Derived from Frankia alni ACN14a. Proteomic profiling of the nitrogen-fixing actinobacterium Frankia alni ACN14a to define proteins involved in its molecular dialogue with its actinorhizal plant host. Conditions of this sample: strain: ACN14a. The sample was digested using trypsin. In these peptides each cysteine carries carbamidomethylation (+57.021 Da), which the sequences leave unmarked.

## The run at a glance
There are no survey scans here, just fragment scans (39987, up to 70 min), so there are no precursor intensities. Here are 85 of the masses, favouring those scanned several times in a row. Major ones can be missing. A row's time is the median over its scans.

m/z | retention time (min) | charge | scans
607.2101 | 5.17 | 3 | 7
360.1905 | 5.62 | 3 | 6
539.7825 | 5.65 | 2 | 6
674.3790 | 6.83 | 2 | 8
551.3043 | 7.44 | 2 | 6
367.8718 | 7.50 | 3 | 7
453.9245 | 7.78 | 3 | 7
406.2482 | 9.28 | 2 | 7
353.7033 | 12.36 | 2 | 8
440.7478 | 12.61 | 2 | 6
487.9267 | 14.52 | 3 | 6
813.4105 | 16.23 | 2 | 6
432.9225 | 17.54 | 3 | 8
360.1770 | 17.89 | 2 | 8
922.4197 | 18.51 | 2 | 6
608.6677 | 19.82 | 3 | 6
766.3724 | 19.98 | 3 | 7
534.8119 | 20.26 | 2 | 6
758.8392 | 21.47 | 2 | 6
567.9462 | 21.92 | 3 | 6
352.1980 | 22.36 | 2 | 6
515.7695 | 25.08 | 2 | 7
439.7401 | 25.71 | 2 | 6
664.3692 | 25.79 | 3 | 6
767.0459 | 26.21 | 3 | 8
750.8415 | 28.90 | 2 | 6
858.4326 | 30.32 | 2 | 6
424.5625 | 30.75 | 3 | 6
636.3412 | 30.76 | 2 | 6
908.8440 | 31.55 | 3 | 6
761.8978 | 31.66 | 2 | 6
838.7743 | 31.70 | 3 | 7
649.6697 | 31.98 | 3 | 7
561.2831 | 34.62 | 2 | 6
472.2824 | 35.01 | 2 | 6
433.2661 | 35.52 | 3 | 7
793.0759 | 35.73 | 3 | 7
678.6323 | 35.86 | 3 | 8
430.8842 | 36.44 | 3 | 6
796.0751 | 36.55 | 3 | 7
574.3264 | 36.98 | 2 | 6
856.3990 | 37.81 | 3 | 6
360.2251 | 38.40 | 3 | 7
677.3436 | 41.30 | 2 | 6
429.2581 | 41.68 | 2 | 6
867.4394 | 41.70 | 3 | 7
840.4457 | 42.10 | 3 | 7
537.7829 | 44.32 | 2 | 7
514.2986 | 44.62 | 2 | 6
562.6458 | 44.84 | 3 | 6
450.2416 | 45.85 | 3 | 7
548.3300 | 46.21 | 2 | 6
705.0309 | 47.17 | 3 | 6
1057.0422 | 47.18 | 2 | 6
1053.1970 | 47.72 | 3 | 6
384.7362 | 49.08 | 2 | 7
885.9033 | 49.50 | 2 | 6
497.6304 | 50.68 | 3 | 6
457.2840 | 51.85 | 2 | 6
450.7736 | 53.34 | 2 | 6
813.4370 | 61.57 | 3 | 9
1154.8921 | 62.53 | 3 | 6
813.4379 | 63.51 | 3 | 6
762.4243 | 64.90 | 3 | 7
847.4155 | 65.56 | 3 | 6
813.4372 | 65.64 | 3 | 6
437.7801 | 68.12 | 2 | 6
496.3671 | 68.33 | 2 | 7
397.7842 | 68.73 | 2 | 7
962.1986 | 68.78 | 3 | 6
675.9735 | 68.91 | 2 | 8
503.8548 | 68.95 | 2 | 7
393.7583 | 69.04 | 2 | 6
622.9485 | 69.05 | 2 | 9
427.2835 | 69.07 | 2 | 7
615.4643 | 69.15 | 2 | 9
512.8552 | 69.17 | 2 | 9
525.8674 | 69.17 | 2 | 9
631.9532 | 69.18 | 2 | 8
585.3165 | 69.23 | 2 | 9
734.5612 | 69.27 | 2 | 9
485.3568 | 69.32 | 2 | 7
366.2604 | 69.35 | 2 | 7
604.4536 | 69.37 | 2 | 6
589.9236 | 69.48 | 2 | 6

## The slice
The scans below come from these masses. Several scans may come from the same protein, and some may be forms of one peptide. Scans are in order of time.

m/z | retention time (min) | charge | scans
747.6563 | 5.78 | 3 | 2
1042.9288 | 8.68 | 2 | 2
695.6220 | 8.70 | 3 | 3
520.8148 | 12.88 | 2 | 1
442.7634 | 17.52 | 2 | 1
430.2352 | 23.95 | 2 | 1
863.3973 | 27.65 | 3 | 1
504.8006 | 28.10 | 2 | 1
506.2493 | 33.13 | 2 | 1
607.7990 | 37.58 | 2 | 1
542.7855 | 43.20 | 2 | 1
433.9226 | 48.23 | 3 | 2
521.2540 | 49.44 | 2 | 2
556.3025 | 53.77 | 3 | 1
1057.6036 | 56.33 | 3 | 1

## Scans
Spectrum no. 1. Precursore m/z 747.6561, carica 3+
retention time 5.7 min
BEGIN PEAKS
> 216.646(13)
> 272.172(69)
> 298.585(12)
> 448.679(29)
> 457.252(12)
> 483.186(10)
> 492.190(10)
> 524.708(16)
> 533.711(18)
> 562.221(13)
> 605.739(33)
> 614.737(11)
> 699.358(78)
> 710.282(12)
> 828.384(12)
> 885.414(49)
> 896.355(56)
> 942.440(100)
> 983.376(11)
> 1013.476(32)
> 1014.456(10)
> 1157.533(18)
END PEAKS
Sequence: RHADDDADSTGSAGGEGGQGQPR
Assignment confidence: 99%
Other candidates: none found
From: Integral membrane protein (FRAAL5896, Q0RDE8)
Peak annotations: 272.172 y(2); 448.679 b(8) 2+; 457.252 y(4); 483.186 b(9)-H2O 2+; 492.190 b(9) 2+; 533.711 b(10)-H2O 2+; 562.221 b(11)-H2O 2+; 605.739 b(12)-H2O 2+; 614.737 b(12) 2+; 699.358 y(7); 710.282 b(6); 828.384 y(8); 885.414 y(9); 896.355 b(8); 942.440 y(10); 983.376 b(9); 1013.476 y(11); 1157.533 y(13)

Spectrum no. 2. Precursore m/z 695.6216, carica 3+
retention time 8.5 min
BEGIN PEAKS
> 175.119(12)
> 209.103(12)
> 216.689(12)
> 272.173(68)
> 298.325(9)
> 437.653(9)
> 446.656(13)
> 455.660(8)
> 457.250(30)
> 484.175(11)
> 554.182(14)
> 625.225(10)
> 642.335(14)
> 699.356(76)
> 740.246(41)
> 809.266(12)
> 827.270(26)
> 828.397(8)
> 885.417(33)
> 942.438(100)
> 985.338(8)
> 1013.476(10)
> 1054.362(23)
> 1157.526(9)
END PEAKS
Compared with scan 1, this peptide measures about 156.10 Da lighter. Recurring here: scan 1's y(2), y(4), y(7), y(8), y(9), y(10), y(11) and y(13). Shifted by that mass: scan 1's b(6) to 554.182 (b(5) here), b(8) to 740.246 (b(7) here), b(9) to 827.270 (b(8) here).
Sequence: HADDDADSTGSAGGEGGQGQPR
Assignment confidence: 99%
Other candidates: none found
From: Integral membrane protein (FRAAL5896, Q0RDE8)
Peak annotations: 175.119 y(1); 209.103 b(2); 272.173 y(2); 455.660 b(9)-H2O 2+; 457.250 y(4); 484.175 b(10)-H2O 2+; 554.182 b(5); 625.225 b(6); 642.335 y(6); 699.356 y(7); 740.246 b(7); 809.266 b(8)-H2O; 827.270 b(8); 828.397 y(8); 885.417 y(9); 942.438 y(10); 985.338 b(10); 1013.476 y(11); 1054.362 b(11)-H2O; 1157.526 y(13)

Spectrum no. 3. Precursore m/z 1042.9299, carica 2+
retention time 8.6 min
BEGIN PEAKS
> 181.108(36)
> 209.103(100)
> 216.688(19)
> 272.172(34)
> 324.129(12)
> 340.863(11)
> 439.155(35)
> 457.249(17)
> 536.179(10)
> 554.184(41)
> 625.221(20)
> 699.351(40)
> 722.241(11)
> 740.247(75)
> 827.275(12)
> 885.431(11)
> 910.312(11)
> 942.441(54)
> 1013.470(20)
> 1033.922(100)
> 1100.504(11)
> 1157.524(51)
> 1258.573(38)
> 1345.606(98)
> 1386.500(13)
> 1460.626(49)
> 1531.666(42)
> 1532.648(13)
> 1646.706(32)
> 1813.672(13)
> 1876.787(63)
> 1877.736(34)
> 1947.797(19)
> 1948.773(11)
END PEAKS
Same neutral mass as scan 2, in a different charge state and at about the same time. Shared peaks include that scan's b(7), b(8), y(2), y(4), y(7), y(10), y(11) and y(13).
Sequence: HADDDADSTGSAGGEGGQGQPR
Assignment confidence: 99%
Other candidates: none found
From: Integral membrane protein (FRAAL5896, Q0RDE8)
Peak annotations: 181.108 a(2); 209.103 b(2); 272.172 y(2); 324.129 b(3); 439.155 b(4); 457.249 y(4); 536.179 b(5)-H2O; 554.184 b(5); 625.221 b(6); 699.351 y(7); 722.241 b(7)-H2O; 740.247 b(7); 827.275 b(8); 910.312 b(9)-H2O; 942.441 y(10); 1013.470 y(11); 1033.922 precursor-H2O 2+; 1100.504 y(12); 1157.524 y(13); 1258.573 y(14); 1345.606 y(15); 1386.500 b(15); 1460.626 y(16); 1531.666 y(17); 1646.706 y(18); 1813.672 b(20); 1947.797 y(21)

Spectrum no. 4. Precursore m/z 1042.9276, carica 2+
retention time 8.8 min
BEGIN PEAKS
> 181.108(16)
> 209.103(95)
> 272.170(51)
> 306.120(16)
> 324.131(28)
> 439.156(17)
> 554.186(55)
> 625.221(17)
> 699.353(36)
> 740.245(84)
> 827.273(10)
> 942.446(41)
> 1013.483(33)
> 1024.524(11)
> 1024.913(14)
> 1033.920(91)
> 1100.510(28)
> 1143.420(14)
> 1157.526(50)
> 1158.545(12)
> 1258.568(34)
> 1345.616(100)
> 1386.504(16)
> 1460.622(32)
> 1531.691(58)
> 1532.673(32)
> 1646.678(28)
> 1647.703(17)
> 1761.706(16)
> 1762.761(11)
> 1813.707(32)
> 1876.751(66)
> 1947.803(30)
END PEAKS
Same neutral mass as scan 2, at another charge and at about the same time. Shared peaks include scan 2's b(6), b(7), b(8), y(2), y(7), y(10), y(11) and y(13).
Sequence: HADDDADSTGSAGGEGGQGQPR
Assignment confidence: 99%
Other candidates: none found
From: Integral membrane protein (FRAAL5896, Q0RDE8)
Peak annotations: 181.108 a(2); 209.103 b(2); 272.170 y(2); 306.120 b(3)-H2O; 324.131 b(3); 439.156 b(4); 554.186 b(5); 625.221 b(6); 699.353 y(7); 740.245 b(7); 827.273 b(8); 942.446 y(10); 1013.483 y(11); 1033.920 precursor-H2O 2+; 1100.510 y(12); 1143.420 b(12); 1157.526 y(13); 1258.568 y(14); 1345.616 y(15); 1386.504 b(15); 1460.622 y(16); 1531.691 y(17); 1646.678 y(18); 1761.706 y(19); 1813.707 b(20); 1876.751 y(20); 1947.803 y(21)

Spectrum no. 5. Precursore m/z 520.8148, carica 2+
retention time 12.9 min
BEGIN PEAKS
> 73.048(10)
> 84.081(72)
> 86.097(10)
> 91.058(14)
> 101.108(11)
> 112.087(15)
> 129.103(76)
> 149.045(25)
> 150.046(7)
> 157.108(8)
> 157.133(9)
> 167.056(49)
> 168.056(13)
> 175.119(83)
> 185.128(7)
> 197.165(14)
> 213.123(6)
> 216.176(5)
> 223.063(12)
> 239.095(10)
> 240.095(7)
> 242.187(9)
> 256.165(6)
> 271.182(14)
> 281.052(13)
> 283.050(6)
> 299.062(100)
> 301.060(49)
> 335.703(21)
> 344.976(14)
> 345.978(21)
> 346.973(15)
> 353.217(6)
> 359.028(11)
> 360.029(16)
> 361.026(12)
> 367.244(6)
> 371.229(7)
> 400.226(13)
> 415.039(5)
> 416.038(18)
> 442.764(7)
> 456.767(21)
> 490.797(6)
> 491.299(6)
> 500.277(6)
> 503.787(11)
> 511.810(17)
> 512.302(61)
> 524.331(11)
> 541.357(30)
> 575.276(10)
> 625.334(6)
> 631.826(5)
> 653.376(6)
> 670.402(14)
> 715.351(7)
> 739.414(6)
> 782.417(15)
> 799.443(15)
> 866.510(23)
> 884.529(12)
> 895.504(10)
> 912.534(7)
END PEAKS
Sequence: KLEEPLRR
Assignment confidence: 99%
Other candidates: none found
From: Integral membrane protein (FRAAL5896, Q0RDE8)
Peak annotations: 84.081 immonium K-NH3; 86.097 immonium L/I; 101.108 a(1); 112.087 immonium R-NH3; 157.108 y(1)-H2O; 175.119 y(1); 242.187 b(2); 271.182 y(4) 2+; 335.703 y(5) 2+; 353.217 b(3)-H2O; 367.244 internal-PLR; 371.229 b(3); 400.226 y(6) 2+; 456.767 y(7) 2+; 500.277 b(4); 511.810 precursor-H2O 2+; 512.302 precursor-NH3 2+; 524.331 y(4)-NH3; 541.357 y(4); 653.376 y(5)-NH3; 670.402 y(5); 782.417 y(6)-NH3; 799.443 y(6); 866.510 b(7); 895.504 y(7)-NH3; 912.534 y(7)

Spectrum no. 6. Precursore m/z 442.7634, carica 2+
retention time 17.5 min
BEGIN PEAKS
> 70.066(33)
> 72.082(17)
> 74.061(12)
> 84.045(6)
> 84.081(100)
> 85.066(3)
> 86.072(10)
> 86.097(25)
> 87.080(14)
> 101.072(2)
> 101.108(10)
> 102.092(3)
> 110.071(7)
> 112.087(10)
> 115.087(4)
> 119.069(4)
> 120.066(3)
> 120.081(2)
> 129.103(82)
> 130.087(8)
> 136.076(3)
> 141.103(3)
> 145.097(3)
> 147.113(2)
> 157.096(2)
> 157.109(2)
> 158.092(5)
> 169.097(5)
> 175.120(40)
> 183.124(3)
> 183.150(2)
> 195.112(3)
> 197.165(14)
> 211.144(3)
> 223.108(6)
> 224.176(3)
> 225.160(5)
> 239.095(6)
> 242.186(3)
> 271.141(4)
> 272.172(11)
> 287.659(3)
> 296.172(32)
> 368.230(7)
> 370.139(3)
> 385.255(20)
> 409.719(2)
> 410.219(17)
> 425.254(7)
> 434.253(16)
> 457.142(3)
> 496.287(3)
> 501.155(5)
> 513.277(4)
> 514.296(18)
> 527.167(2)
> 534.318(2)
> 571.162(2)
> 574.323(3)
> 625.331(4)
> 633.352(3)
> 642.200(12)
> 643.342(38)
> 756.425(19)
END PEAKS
Relative to scan 5, the neutral mass is about 156.10 Da lighter. Shared peaks include that scan's b(2) and y(1). Shifted by that mass: that scan's y(4) to 385.255 (y(3) here), y(5) to 514.296 (y(4) here), y(6) to 643.342 (y(5) here), y(7) to 756.425 (y(6) here).
Sequence: KLEEPLR
Assignment confidence: 99%
Other candidates: none found
From: Integral membrane protein (FRAAL5896, Q0RDE8)
Peak annotations: 70.066 immonium P; 84.045 immonium E-H2O; 84.081 immonium K-NH3; 86.097 immonium L/I; 101.108 a(1); 112.087 immonium R-NH3; 157.109 y(1)-H2O; 158.092 y(1)-NH3; 175.120 y(1); 224.176 b(2)-H2O; 225.160 b(2)-NH3; 242.186 b(2); 368.230 y(3)-NH3; 385.255 y(3); 434.253 precursor-NH3 2+; 496.287 y(4)-H2O; 514.296 y(4); 625.331 y(5)-H2O; 643.342 y(5); 756.425 y(6)

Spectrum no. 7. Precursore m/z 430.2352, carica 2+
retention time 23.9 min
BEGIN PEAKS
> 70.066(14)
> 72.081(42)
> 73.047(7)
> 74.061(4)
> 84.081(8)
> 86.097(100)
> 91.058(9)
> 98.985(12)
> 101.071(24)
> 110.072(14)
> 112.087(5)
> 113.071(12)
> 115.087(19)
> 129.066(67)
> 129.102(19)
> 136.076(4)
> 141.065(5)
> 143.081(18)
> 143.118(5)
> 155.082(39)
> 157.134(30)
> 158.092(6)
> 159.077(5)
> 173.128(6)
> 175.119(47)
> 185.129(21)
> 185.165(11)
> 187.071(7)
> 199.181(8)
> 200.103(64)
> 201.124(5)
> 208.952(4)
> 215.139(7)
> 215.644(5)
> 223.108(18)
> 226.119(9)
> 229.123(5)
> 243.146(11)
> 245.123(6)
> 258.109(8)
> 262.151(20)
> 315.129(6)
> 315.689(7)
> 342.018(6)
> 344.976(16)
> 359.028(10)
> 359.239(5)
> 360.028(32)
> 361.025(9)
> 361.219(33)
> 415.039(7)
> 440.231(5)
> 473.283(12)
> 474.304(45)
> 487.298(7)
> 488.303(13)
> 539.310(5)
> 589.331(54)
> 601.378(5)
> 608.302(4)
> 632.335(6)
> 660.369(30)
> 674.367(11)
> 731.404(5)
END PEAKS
Sequence: AGAADLVSR
Assignment confidence: 99%
Other candidates: none found
From: DUF962 domain-containing protein (FRAAL1897, Q0RPI4)
Peak annotations: 72.081 immonium V; 86.097 immonium L/I; 101.071 a(2); 112.087 immonium R-NH3; 115.087 internal-AA-CO; 129.066 b(2); 143.081 internal-AA; 158.092 y(1)-NH3; 159.077 internal-AD-CO; 175.119 y(1); 187.071 internal-AD; 200.103 b(3); 245.123 y(2)-NH3; 258.109 internal-AAD; 262.151 y(2); 315.129 internal-GAAD; 361.219 y(3); 474.304 y(4); 589.331 y(5); 660.369 y(6); 731.404 y(7)

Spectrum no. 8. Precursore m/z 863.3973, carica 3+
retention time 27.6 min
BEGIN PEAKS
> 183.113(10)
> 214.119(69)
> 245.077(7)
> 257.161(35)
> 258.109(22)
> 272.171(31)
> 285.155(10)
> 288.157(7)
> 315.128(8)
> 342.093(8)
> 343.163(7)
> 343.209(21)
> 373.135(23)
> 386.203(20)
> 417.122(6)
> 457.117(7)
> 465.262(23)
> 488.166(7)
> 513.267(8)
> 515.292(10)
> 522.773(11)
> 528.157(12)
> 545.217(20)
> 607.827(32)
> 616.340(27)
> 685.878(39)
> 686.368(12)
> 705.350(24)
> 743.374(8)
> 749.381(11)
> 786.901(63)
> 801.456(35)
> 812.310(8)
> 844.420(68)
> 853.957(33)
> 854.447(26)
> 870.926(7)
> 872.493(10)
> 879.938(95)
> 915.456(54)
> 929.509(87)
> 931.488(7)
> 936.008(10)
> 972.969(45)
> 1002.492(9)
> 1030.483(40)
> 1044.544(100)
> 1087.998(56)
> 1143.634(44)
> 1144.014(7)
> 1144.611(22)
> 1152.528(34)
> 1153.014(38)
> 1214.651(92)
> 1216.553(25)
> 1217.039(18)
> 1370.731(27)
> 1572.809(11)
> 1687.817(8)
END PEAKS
Sequence: GVGAEDDDAADSDGVAVDGAGKTTAAPR
Assignment confidence: 99%
Other candidates: none found
From: Integral membrane protein (FRAAL5896, Q0RDE8)
Peak annotations: 214.119 b(3); 245.077 internal-ED; 257.161 a(4); 258.109 internal-GAE; 272.171 y(2); 285.155 b(4); 343.163 internal-DGVA; 343.209 y(3); 373.135 internal-GAED; 417.122 internal-DDDA; 465.262 y(10) 2+; 515.292 y(5); 522.773 y(11) 2+; 607.827 y(13) 2+; 616.340 y(6); 685.878 y(15) 2+; 743.374 y(16) 2+; 786.901 y(17) 2+; 801.456 y(8); 812.310 b(9)-H2O; 844.420 y(18) 2+; 870.926 y(19)-H2O 2+; 872.493 y(9); 879.938 y(19) 2+; 915.456 y(20) 2+; 929.509 y(10); 972.969 y(21) 2+; 1030.483 y(22) 2+; 1044.544 y(11); 1087.998 y(23) 2+; 1144.014 y(24)-NH3 2+; 1152.528 y(24) 2+; 1214.651 y(13); 1216.553 y(26) 2+; 1370.731 y(15); 1572.809 y(17); 1687.817 y(18)

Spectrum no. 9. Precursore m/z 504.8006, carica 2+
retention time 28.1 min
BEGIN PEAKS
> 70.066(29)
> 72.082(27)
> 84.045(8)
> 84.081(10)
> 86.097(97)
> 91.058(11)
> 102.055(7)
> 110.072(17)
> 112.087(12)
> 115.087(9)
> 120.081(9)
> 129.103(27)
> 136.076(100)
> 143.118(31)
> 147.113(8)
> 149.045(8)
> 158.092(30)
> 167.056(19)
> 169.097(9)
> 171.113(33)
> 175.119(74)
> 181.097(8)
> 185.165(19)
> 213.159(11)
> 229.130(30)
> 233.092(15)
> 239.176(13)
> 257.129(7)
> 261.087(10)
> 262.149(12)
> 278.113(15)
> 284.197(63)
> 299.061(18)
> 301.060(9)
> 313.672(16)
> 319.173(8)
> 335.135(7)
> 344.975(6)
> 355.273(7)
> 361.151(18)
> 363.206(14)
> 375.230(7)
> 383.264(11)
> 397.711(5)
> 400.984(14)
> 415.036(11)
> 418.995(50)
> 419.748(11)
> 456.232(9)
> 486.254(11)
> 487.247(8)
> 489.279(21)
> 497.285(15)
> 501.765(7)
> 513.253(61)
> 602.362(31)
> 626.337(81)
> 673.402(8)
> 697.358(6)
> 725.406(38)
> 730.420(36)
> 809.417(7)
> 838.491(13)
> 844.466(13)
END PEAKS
Sequence: GLLVIGHGSR
Assignment confidence: 99%
Other candidates: none found
From: Sirohydrochlorin cobaltochelatase (FRAAL1021, Q0RRX9)
Peak annotations: 72.082 immonium V; 86.097 immonium L/I; 110.072 immonium H; 112.087 immonium R-NH3; 143.118 a(2); 158.092 y(1)-NH3; 171.113 b(2); 175.119 y(1); 185.165 internal-LV-CO; 213.159 internal-LV; 257.129 y(5) 2+; 262.149 y(2); 284.197 b(3); 313.672 y(6) 2+; 319.173 y(3); 355.273 a(4); 363.206 y(7) 2+; 383.264 b(4); 419.748 y(8) 2+; 456.232 y(4); 513.253 y(5); 626.337 y(6); 725.406 y(7); 838.491 y(8)
Looks chimeric with: YNGALNISR (2+, m/z 504.27): 278.113 b(2); 335.135 b(3); 489.279 y(4); 602.362 y(5); 673.402 y(6); 730.420 y(7); 844.466 y(8)

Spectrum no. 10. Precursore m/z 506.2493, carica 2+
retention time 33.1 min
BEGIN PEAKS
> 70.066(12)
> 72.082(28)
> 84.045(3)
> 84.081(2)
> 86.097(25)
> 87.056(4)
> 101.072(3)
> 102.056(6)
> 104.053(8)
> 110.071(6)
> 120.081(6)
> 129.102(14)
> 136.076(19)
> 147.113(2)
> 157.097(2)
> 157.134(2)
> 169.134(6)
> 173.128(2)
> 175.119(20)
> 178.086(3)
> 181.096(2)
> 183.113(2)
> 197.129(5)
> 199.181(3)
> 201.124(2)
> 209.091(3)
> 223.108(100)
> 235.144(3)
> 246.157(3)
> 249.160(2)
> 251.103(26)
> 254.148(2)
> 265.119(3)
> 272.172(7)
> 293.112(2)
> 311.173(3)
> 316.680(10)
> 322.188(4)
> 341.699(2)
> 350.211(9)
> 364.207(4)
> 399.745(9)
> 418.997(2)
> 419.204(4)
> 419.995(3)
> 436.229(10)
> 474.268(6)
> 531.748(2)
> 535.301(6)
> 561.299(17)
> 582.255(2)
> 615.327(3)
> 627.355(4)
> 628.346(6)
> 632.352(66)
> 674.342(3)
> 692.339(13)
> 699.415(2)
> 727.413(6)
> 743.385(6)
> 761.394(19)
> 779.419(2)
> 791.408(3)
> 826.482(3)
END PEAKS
Sequence: SYEPVNFR
Assignment confidence: 99%
Other candidates: none found
From: Dehydrogenase (FRAAL1509, Q0RQK9)
Peak annotations: 70.066 immonium P; 72.082 immonium V; 84.045 immonium E-H2O; 87.056 immonium N; 102.056 immonium E; 120.081 immonium F; 136.076 immonium Y; 169.134 internal-PV-CO; 175.119 y(1); 197.129 internal-PV; 223.108 a(2); 251.103 b(2); 265.119 internal-YE-CO; 293.112 internal-YE; 311.173 internal-PVN; 316.680 y(5) 2+; 322.188 y(2); 419.204 y(3)-NH3; 436.229 y(3); 535.301 y(4); 615.327 y(5)-NH3; 632.352 y(5); 743.385 y(6)-H2O; 761.394 y(6)

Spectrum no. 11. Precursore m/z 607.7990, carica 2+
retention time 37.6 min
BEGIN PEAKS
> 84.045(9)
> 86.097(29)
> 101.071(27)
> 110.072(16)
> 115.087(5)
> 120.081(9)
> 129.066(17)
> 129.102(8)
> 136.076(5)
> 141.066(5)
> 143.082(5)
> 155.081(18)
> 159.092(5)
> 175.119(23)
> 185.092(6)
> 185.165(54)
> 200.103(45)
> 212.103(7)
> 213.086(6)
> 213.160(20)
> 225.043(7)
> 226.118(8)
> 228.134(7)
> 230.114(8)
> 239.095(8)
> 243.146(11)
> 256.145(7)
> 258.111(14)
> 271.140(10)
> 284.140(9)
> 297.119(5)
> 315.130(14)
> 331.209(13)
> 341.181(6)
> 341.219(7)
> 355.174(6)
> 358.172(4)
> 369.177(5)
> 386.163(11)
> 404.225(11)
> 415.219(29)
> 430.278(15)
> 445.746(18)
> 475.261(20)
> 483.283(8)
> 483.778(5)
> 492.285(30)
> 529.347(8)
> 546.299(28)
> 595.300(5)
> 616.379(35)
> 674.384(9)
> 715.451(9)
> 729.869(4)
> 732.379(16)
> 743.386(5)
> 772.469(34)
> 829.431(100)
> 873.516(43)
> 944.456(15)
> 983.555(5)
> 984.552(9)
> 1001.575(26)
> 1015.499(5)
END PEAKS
Sequence: AGAADPWAAATGR
Assignment confidence: 99%
Other candidates: none found
From: DUF962 domain-containing protein (FRAAL1897, Q0RPI4)
Peak annotations: 101.071 a(2); 129.066 b(2); 159.092 immonium W; 175.119 y(1); 200.103 b(3); 212.103 internal-ATG-H2O; 230.114 internal-ATG; 243.146 a(4); 258.111 internal-AAD; 271.140 b(4); 315.130 internal-GAAD; 355.174 internal-PWA; 358.172 a(5); 386.163 b(5); 404.225 y(4); 415.219 y(8) 2+; 475.261 y(5); 546.299 y(6); 732.379 y(7); 829.431 y(8); 944.456 y(9); 1015.499 y(10)
Looks chimeric with: LVQTGVSVVGVR (2+, m/z 607.37): 213.160 b(2); 331.209 y(3); 341.219 b(3); 430.278 y(4); 529.347 y(5); 616.379 y(6); 772.469 y(8); 873.516 y(9); 1001.575 y(10)

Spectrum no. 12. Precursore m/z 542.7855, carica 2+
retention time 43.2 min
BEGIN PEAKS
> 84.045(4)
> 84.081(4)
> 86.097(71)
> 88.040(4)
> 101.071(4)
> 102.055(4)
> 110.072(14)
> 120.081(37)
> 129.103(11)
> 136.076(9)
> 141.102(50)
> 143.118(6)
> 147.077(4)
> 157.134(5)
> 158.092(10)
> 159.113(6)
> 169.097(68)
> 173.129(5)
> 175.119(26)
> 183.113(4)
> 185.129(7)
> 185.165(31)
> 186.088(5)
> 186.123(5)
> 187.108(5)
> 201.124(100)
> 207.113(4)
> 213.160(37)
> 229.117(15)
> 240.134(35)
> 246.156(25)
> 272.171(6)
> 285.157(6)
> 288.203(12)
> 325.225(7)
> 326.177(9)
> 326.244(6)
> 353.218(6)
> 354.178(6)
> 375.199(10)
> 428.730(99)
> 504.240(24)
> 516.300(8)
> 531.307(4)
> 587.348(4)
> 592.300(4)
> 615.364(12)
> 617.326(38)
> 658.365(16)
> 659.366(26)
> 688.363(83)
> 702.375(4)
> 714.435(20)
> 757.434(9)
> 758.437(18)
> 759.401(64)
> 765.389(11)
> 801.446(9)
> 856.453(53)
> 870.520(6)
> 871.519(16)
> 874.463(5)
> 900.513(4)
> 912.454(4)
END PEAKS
Sequence: DLPAALEEAR
Assignment confidence: 99%
Other candidates: none found
From: Sirohydrochlorin cobaltochelatase (FRAAL1021, Q0RRX9)
Peak annotations: 84.045 immonium E-H2O; 86.097 immonium L/I; 88.040 a(1); 102.055 immonium E; 141.102 internal-PA-CO; 157.134 internal-AL-CO; 158.092 y(1)-NH3; 169.097 internal-PA; 175.119 y(1); 185.129 internal-AL; 201.124 a(2); 229.117 b(2); 240.134 internal-PAA; 246.156 y(2); 353.218 internal-LPAA; 375.199 y(3); 428.730 y(8) 2+; 504.240 y(4); 617.326 y(5); 688.363 y(6); 759.401 y(7); 856.453 y(8)
Looks chimeric with: NAVVDALVER (2+, m/z 543.30): 186.088 b(2); 285.157 b(3); 587.348 y(5); 702.375 y(6); 801.446 y(7); 900.513 y(8)

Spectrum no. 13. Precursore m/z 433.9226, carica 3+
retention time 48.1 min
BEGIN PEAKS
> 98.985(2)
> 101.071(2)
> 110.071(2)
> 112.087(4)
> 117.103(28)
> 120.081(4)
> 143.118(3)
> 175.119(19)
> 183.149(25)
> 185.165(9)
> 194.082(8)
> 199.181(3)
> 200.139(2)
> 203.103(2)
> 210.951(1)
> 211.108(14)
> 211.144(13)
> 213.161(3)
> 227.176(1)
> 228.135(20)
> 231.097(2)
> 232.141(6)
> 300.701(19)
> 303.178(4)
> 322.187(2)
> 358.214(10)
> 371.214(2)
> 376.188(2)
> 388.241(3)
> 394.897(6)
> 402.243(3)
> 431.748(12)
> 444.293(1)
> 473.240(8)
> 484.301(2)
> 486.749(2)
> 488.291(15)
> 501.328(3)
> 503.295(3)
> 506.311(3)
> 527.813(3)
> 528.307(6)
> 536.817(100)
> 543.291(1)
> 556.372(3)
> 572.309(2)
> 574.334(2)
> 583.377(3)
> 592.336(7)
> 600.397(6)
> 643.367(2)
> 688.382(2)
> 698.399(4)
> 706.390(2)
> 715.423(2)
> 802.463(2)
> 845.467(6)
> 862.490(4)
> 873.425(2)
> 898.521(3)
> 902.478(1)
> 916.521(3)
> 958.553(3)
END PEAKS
Sequence: VQPLFDVLGRR
Assignment confidence: 99%
Other candidates: none found
From: Dehydrogenase (FRAAL1509, Q0RQK9)
Peak annotations: 101.071 immonium Q; 112.087 immonium R-NH3; 120.081 immonium F; 175.119 y(1); 183.149 internal-PL-CO; 185.165 internal-VL-CO; 200.139 a(2); 211.108 b(2)-NH3; 211.144 internal-PL; 213.161 internal-VL; 228.135 b(2); 300.701 y(5) 2+; 358.214 y(6) 2+; 371.214 y(3)-NH3; 376.188 internal-LFD; 388.241 y(3); 431.748 y(7) 2+; 473.240 internal-PLFD; 484.301 y(4)-NH3; 488.291 y(8) 2+; 501.328 y(4); 527.813 y(9)-H2O 2+; 528.307 y(9)-NH3 2+; 536.817 y(9) 2+; 572.309 internal-PLFDV; 592.336 y(10)-NH3 2+; 600.397 y(5); 698.399 y(6)-NH3; 715.423 y(6); 845.467 y(7)-NH3; 862.490 y(7); 958.553 y(8)-NH3

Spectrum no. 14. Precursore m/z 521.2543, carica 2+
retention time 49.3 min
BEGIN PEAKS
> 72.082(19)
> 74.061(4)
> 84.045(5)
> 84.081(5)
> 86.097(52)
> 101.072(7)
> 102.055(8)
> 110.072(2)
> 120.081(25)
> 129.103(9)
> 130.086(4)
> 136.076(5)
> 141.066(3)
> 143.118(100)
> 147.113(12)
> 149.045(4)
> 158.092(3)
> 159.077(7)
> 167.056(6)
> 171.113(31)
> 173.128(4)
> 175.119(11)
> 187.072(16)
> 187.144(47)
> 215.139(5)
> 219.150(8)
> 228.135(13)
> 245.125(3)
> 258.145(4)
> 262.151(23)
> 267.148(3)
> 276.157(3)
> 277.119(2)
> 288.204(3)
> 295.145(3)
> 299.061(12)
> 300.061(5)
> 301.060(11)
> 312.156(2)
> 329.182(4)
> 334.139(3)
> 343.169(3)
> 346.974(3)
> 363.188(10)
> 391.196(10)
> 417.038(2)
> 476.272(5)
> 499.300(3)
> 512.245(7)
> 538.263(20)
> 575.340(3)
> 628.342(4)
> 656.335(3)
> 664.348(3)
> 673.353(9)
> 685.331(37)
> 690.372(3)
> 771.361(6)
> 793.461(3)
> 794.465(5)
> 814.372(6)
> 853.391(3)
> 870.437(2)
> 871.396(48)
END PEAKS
Sequence: GLGEFFESR
Assignment confidence: 99%
Other candidates: none found
From: Integral membrane protein (FRAAL5896, Q0RDE8)
Peak annotations: 84.045 immonium E-H2O; 86.097 immonium L/I; 102.055 immonium E; 120.081 immonium F; 143.118 a(2); 158.092 y(1)-NH3; 159.077 internal-GE-CO; 171.113 b(2); 175.119 y(1); 187.072 internal-GE; 228.135 b(3); 245.125 y(2)-NH3; 262.151 y(2); 267.148 internal-FF-CO; 277.119 internal-EF; 295.145 internal-FF; 334.139 internal-GEF; 343.169 y(5) 2+; 391.196 y(3); 512.245 precursor-H2O 2+; 538.263 y(4); 685.331 y(5); 814.372 y(6); 853.391 y(7)-H2O; 871.396 y(7)

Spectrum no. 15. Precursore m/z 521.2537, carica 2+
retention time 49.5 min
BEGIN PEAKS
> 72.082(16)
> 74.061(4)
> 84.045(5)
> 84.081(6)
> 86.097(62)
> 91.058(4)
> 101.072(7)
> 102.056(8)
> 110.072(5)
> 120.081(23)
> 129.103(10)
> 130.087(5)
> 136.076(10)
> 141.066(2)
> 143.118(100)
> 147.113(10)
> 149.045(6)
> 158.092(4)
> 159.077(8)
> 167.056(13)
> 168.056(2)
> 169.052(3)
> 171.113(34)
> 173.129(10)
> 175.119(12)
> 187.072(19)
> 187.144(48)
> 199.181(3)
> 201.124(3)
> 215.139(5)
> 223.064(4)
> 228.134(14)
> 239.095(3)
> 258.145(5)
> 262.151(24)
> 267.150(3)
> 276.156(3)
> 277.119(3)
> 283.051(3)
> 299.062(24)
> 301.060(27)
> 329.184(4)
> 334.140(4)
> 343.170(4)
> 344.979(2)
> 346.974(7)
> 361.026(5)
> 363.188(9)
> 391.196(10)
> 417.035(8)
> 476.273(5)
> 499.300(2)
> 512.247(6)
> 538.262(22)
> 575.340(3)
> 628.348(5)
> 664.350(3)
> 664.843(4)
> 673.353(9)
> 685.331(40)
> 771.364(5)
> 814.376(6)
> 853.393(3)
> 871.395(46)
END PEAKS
The same precursor as scan 14 and at about the same time. The peaks in common include that scan's y(1), y(2), y(3), y(4), y(5), y(5) 2+, y(6) and y(7).
Sequence: GLGEFFESR
Assignment confidence: 99%
Other candidates: none found
From: Integral membrane protein (FRAAL5896, Q0RDE8)
Peak annotations: 84.045 immonium E-H2O; 86.097 immonium L/I; 102.056 immonium E; 120.081 immonium F; 143.118 a(2); 158.092 y(1)-NH3; 159.077 internal-GE-CO; 171.113 b(2); 175.119 y(1); 187.072 internal-GE; 228.134 b(3); 262.151 y(2); 277.119 internal-EF; 334.140 internal-GEF; 343.170 y(5) 2+; 391.196 y(3); 512.247 precursor-H2O 2+; 538.262 y(4); 685.331 y(5); 814.376 y(6); 871.395 y(7)

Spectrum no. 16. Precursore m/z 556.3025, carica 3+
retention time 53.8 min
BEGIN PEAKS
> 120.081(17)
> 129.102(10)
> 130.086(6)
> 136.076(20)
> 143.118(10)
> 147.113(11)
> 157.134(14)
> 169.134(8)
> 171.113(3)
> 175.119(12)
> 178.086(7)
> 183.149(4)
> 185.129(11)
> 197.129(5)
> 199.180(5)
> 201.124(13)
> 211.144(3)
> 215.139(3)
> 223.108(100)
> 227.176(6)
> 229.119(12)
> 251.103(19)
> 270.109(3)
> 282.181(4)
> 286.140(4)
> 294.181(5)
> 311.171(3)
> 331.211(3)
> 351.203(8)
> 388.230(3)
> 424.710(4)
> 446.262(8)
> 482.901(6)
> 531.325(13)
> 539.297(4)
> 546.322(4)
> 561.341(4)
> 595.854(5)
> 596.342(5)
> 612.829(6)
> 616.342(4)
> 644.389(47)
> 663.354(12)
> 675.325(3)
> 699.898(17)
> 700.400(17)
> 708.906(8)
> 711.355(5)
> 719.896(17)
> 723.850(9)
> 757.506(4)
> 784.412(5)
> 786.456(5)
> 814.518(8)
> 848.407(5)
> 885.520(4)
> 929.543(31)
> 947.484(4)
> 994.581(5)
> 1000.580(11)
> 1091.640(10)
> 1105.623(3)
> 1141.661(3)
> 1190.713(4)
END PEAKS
Relative to scan 10, the neutral mass is about 655.40 Da heavier. Shared peaks include that scan's b(2). Moved by the same mass, divided by the ion's charge: that scan's y(3) to 1091.640 (y(9) here), y(4) to 1190.713 (y(10) here), y(5) 2+ to 644.389 (y(11) 2+ here).
Sequence: SYEPVNFRLPLGFK
Assignment confidence: 99%
Other candidates: none found
From: Dehydrogenase (FRAAL1509, Q0RQK9)
Peak annotations: 120.081 immonium F; 129.102 y(1)-H2O; 130.086 y(1)-NH3; 136.076 immonium Y; 143.118 internal-LG-CO; 147.113 y(1); 169.134 internal-PV-CO; 171.113 internal-LG; 183.149 internal-LP-CO; 197.129 internal-PV; 211.144 internal-LP; 223.108 a(2); 251.103 b(2); 294.181 y(2); 311.171 internal-PVN; 351.203 y(3); 546.322 y(9) 2+; 561.341 y(5); 595.854 y(10) 2+; 644.389 y(11) 2+; 699.898 y(12)-H2O 2+; 700.400 y(12)-NH3 2+; 708.906 y(12) 2+; 1091.640 y(9); 1190.713 y(10)

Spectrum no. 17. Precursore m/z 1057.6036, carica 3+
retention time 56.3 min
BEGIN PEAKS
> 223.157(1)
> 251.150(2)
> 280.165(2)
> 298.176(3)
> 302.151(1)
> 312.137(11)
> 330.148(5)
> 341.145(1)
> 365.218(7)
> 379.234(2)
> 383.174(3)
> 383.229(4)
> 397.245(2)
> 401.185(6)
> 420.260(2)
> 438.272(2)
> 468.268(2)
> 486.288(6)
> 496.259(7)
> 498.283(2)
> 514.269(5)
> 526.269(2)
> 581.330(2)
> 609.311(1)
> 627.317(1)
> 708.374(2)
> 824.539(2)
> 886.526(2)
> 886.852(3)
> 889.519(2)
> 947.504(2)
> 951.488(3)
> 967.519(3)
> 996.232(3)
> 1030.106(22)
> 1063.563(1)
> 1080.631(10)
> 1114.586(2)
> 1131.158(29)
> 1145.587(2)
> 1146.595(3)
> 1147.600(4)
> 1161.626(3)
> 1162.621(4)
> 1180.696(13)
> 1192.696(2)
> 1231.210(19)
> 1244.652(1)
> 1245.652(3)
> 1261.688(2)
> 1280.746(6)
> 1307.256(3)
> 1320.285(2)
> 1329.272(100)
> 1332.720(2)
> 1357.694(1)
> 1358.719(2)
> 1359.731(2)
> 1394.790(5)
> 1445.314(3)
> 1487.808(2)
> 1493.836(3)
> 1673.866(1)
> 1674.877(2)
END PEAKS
Sequence: ALPTMPVTVTTPLATTAGVRPAAEAVVAPVLR
Assignment confidence: 90%
Other candidates: none found
From: Uracil phosphoribosyltransferase (upp, Q0RRF9)
Peak annotations: 280.165 internal-PVT-H2O; 298.176 internal-PVT; 312.137 internal-PTM-H2O; 330.148 internal-PTM; 365.218 b(4)-H2O; 383.229 b(4); 397.245 internal-PVTV; 496.259 b(5)-H2O; 514.269 b(5); 526.269 internal-PTMPV; 627.317 internal-PTMPVT; 824.539 y(8); 889.519 y(18) 2+; 996.232 y(30) 3+; 1030.106 y(21) 2+; 1080.631 y(22) 2+; 1131.158 y(23) 2+; 1180.696 y(24) 2+; 1192.696 y(12); 1231.210 y(25) 2+; 1280.746 y(26) 2+; 1329.272 y(27) 2+; 1394.790 y(28) 2+; 1445.314 y(29) 2+; 1493.836 y(30) 2+

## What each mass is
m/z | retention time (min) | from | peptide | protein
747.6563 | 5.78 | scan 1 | RHADDDADSTGSAGGEGGQGQPR | Integral membrane protein (Q0RDE8)
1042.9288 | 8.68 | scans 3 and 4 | HADDDADSTGSAGGEGGQGQPR | Integral membrane protein (Q0RDE8)
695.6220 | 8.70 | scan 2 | HADDDADSTGSAGGEGGQGQPR | Integral membrane protein (Q0RDE8)
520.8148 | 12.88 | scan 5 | KLEEPLRR | Integral membrane protein (Q0RDE8)
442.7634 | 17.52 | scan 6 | KLEEPLR | Integral membrane protein (Q0RDE8)
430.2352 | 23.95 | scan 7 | AGAADLVSR | DUF962 domain-containing protein (Q0RPI4)
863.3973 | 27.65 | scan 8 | GVGAEDDDAADSDGVAVDGAGKTTAAPR | Integral membrane protein (Q0RDE8)
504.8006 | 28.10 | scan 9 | GLLVIGHGSR | Sirohydrochlorin cobaltochelatase (Q0RRX9)
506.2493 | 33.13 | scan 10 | SYEPVNFR | Dehydrogenase (Q0RQK9)
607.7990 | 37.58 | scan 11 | AGAADPWAAATGR | DUF962 domain-containing protein (Q0RPI4)
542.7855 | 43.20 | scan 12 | DLPAALEEAR | Sirohydrochlorin cobaltochelatase (Q0RRX9)
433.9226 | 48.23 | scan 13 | VQPLFDVLGRR | Dehydrogenase (Q0RQK9)
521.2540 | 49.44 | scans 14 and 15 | GLGEFFESR | Integral membrane protein (Q0RDE8)
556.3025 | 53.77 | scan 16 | SYEPVNFRLPLGFK | Dehydrogenase (Q0RQK9)
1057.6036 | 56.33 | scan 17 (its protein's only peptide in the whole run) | ALPTMPVTVTTPLATTAGVRPAAEAVVAPVLR | upp (rests on one peptide)

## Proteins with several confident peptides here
- Scans 1, 2, 3, 4, 5, 6, 8, 14 and 15: 6 peptides of Integral membrane protein (FRAAL5896, Q0RDE8). These scans cover residues 126-133, 180-216 and 342-364 of its 371 residues.
- Scans 7 and 11: 2 peptides of DUF962 domain-containing protein (FRAAL1897, Q0RPI4). These scans cover residues 100-121 of its 126 residues.
- Scans 9 and 12: 2 peptides of Sirohydrochlorin cobaltochelatase (FRAAL1021, Q0RRX9). These scans cover residues 3-12 and 101-110 of its 154 residues.
- Scans 10, 13 and 16: 3 peptides of Dehydrogenase (FRAAL1509, Q0RQK9). These scans cover residues 143-153 and 224-237 of its 290 residues.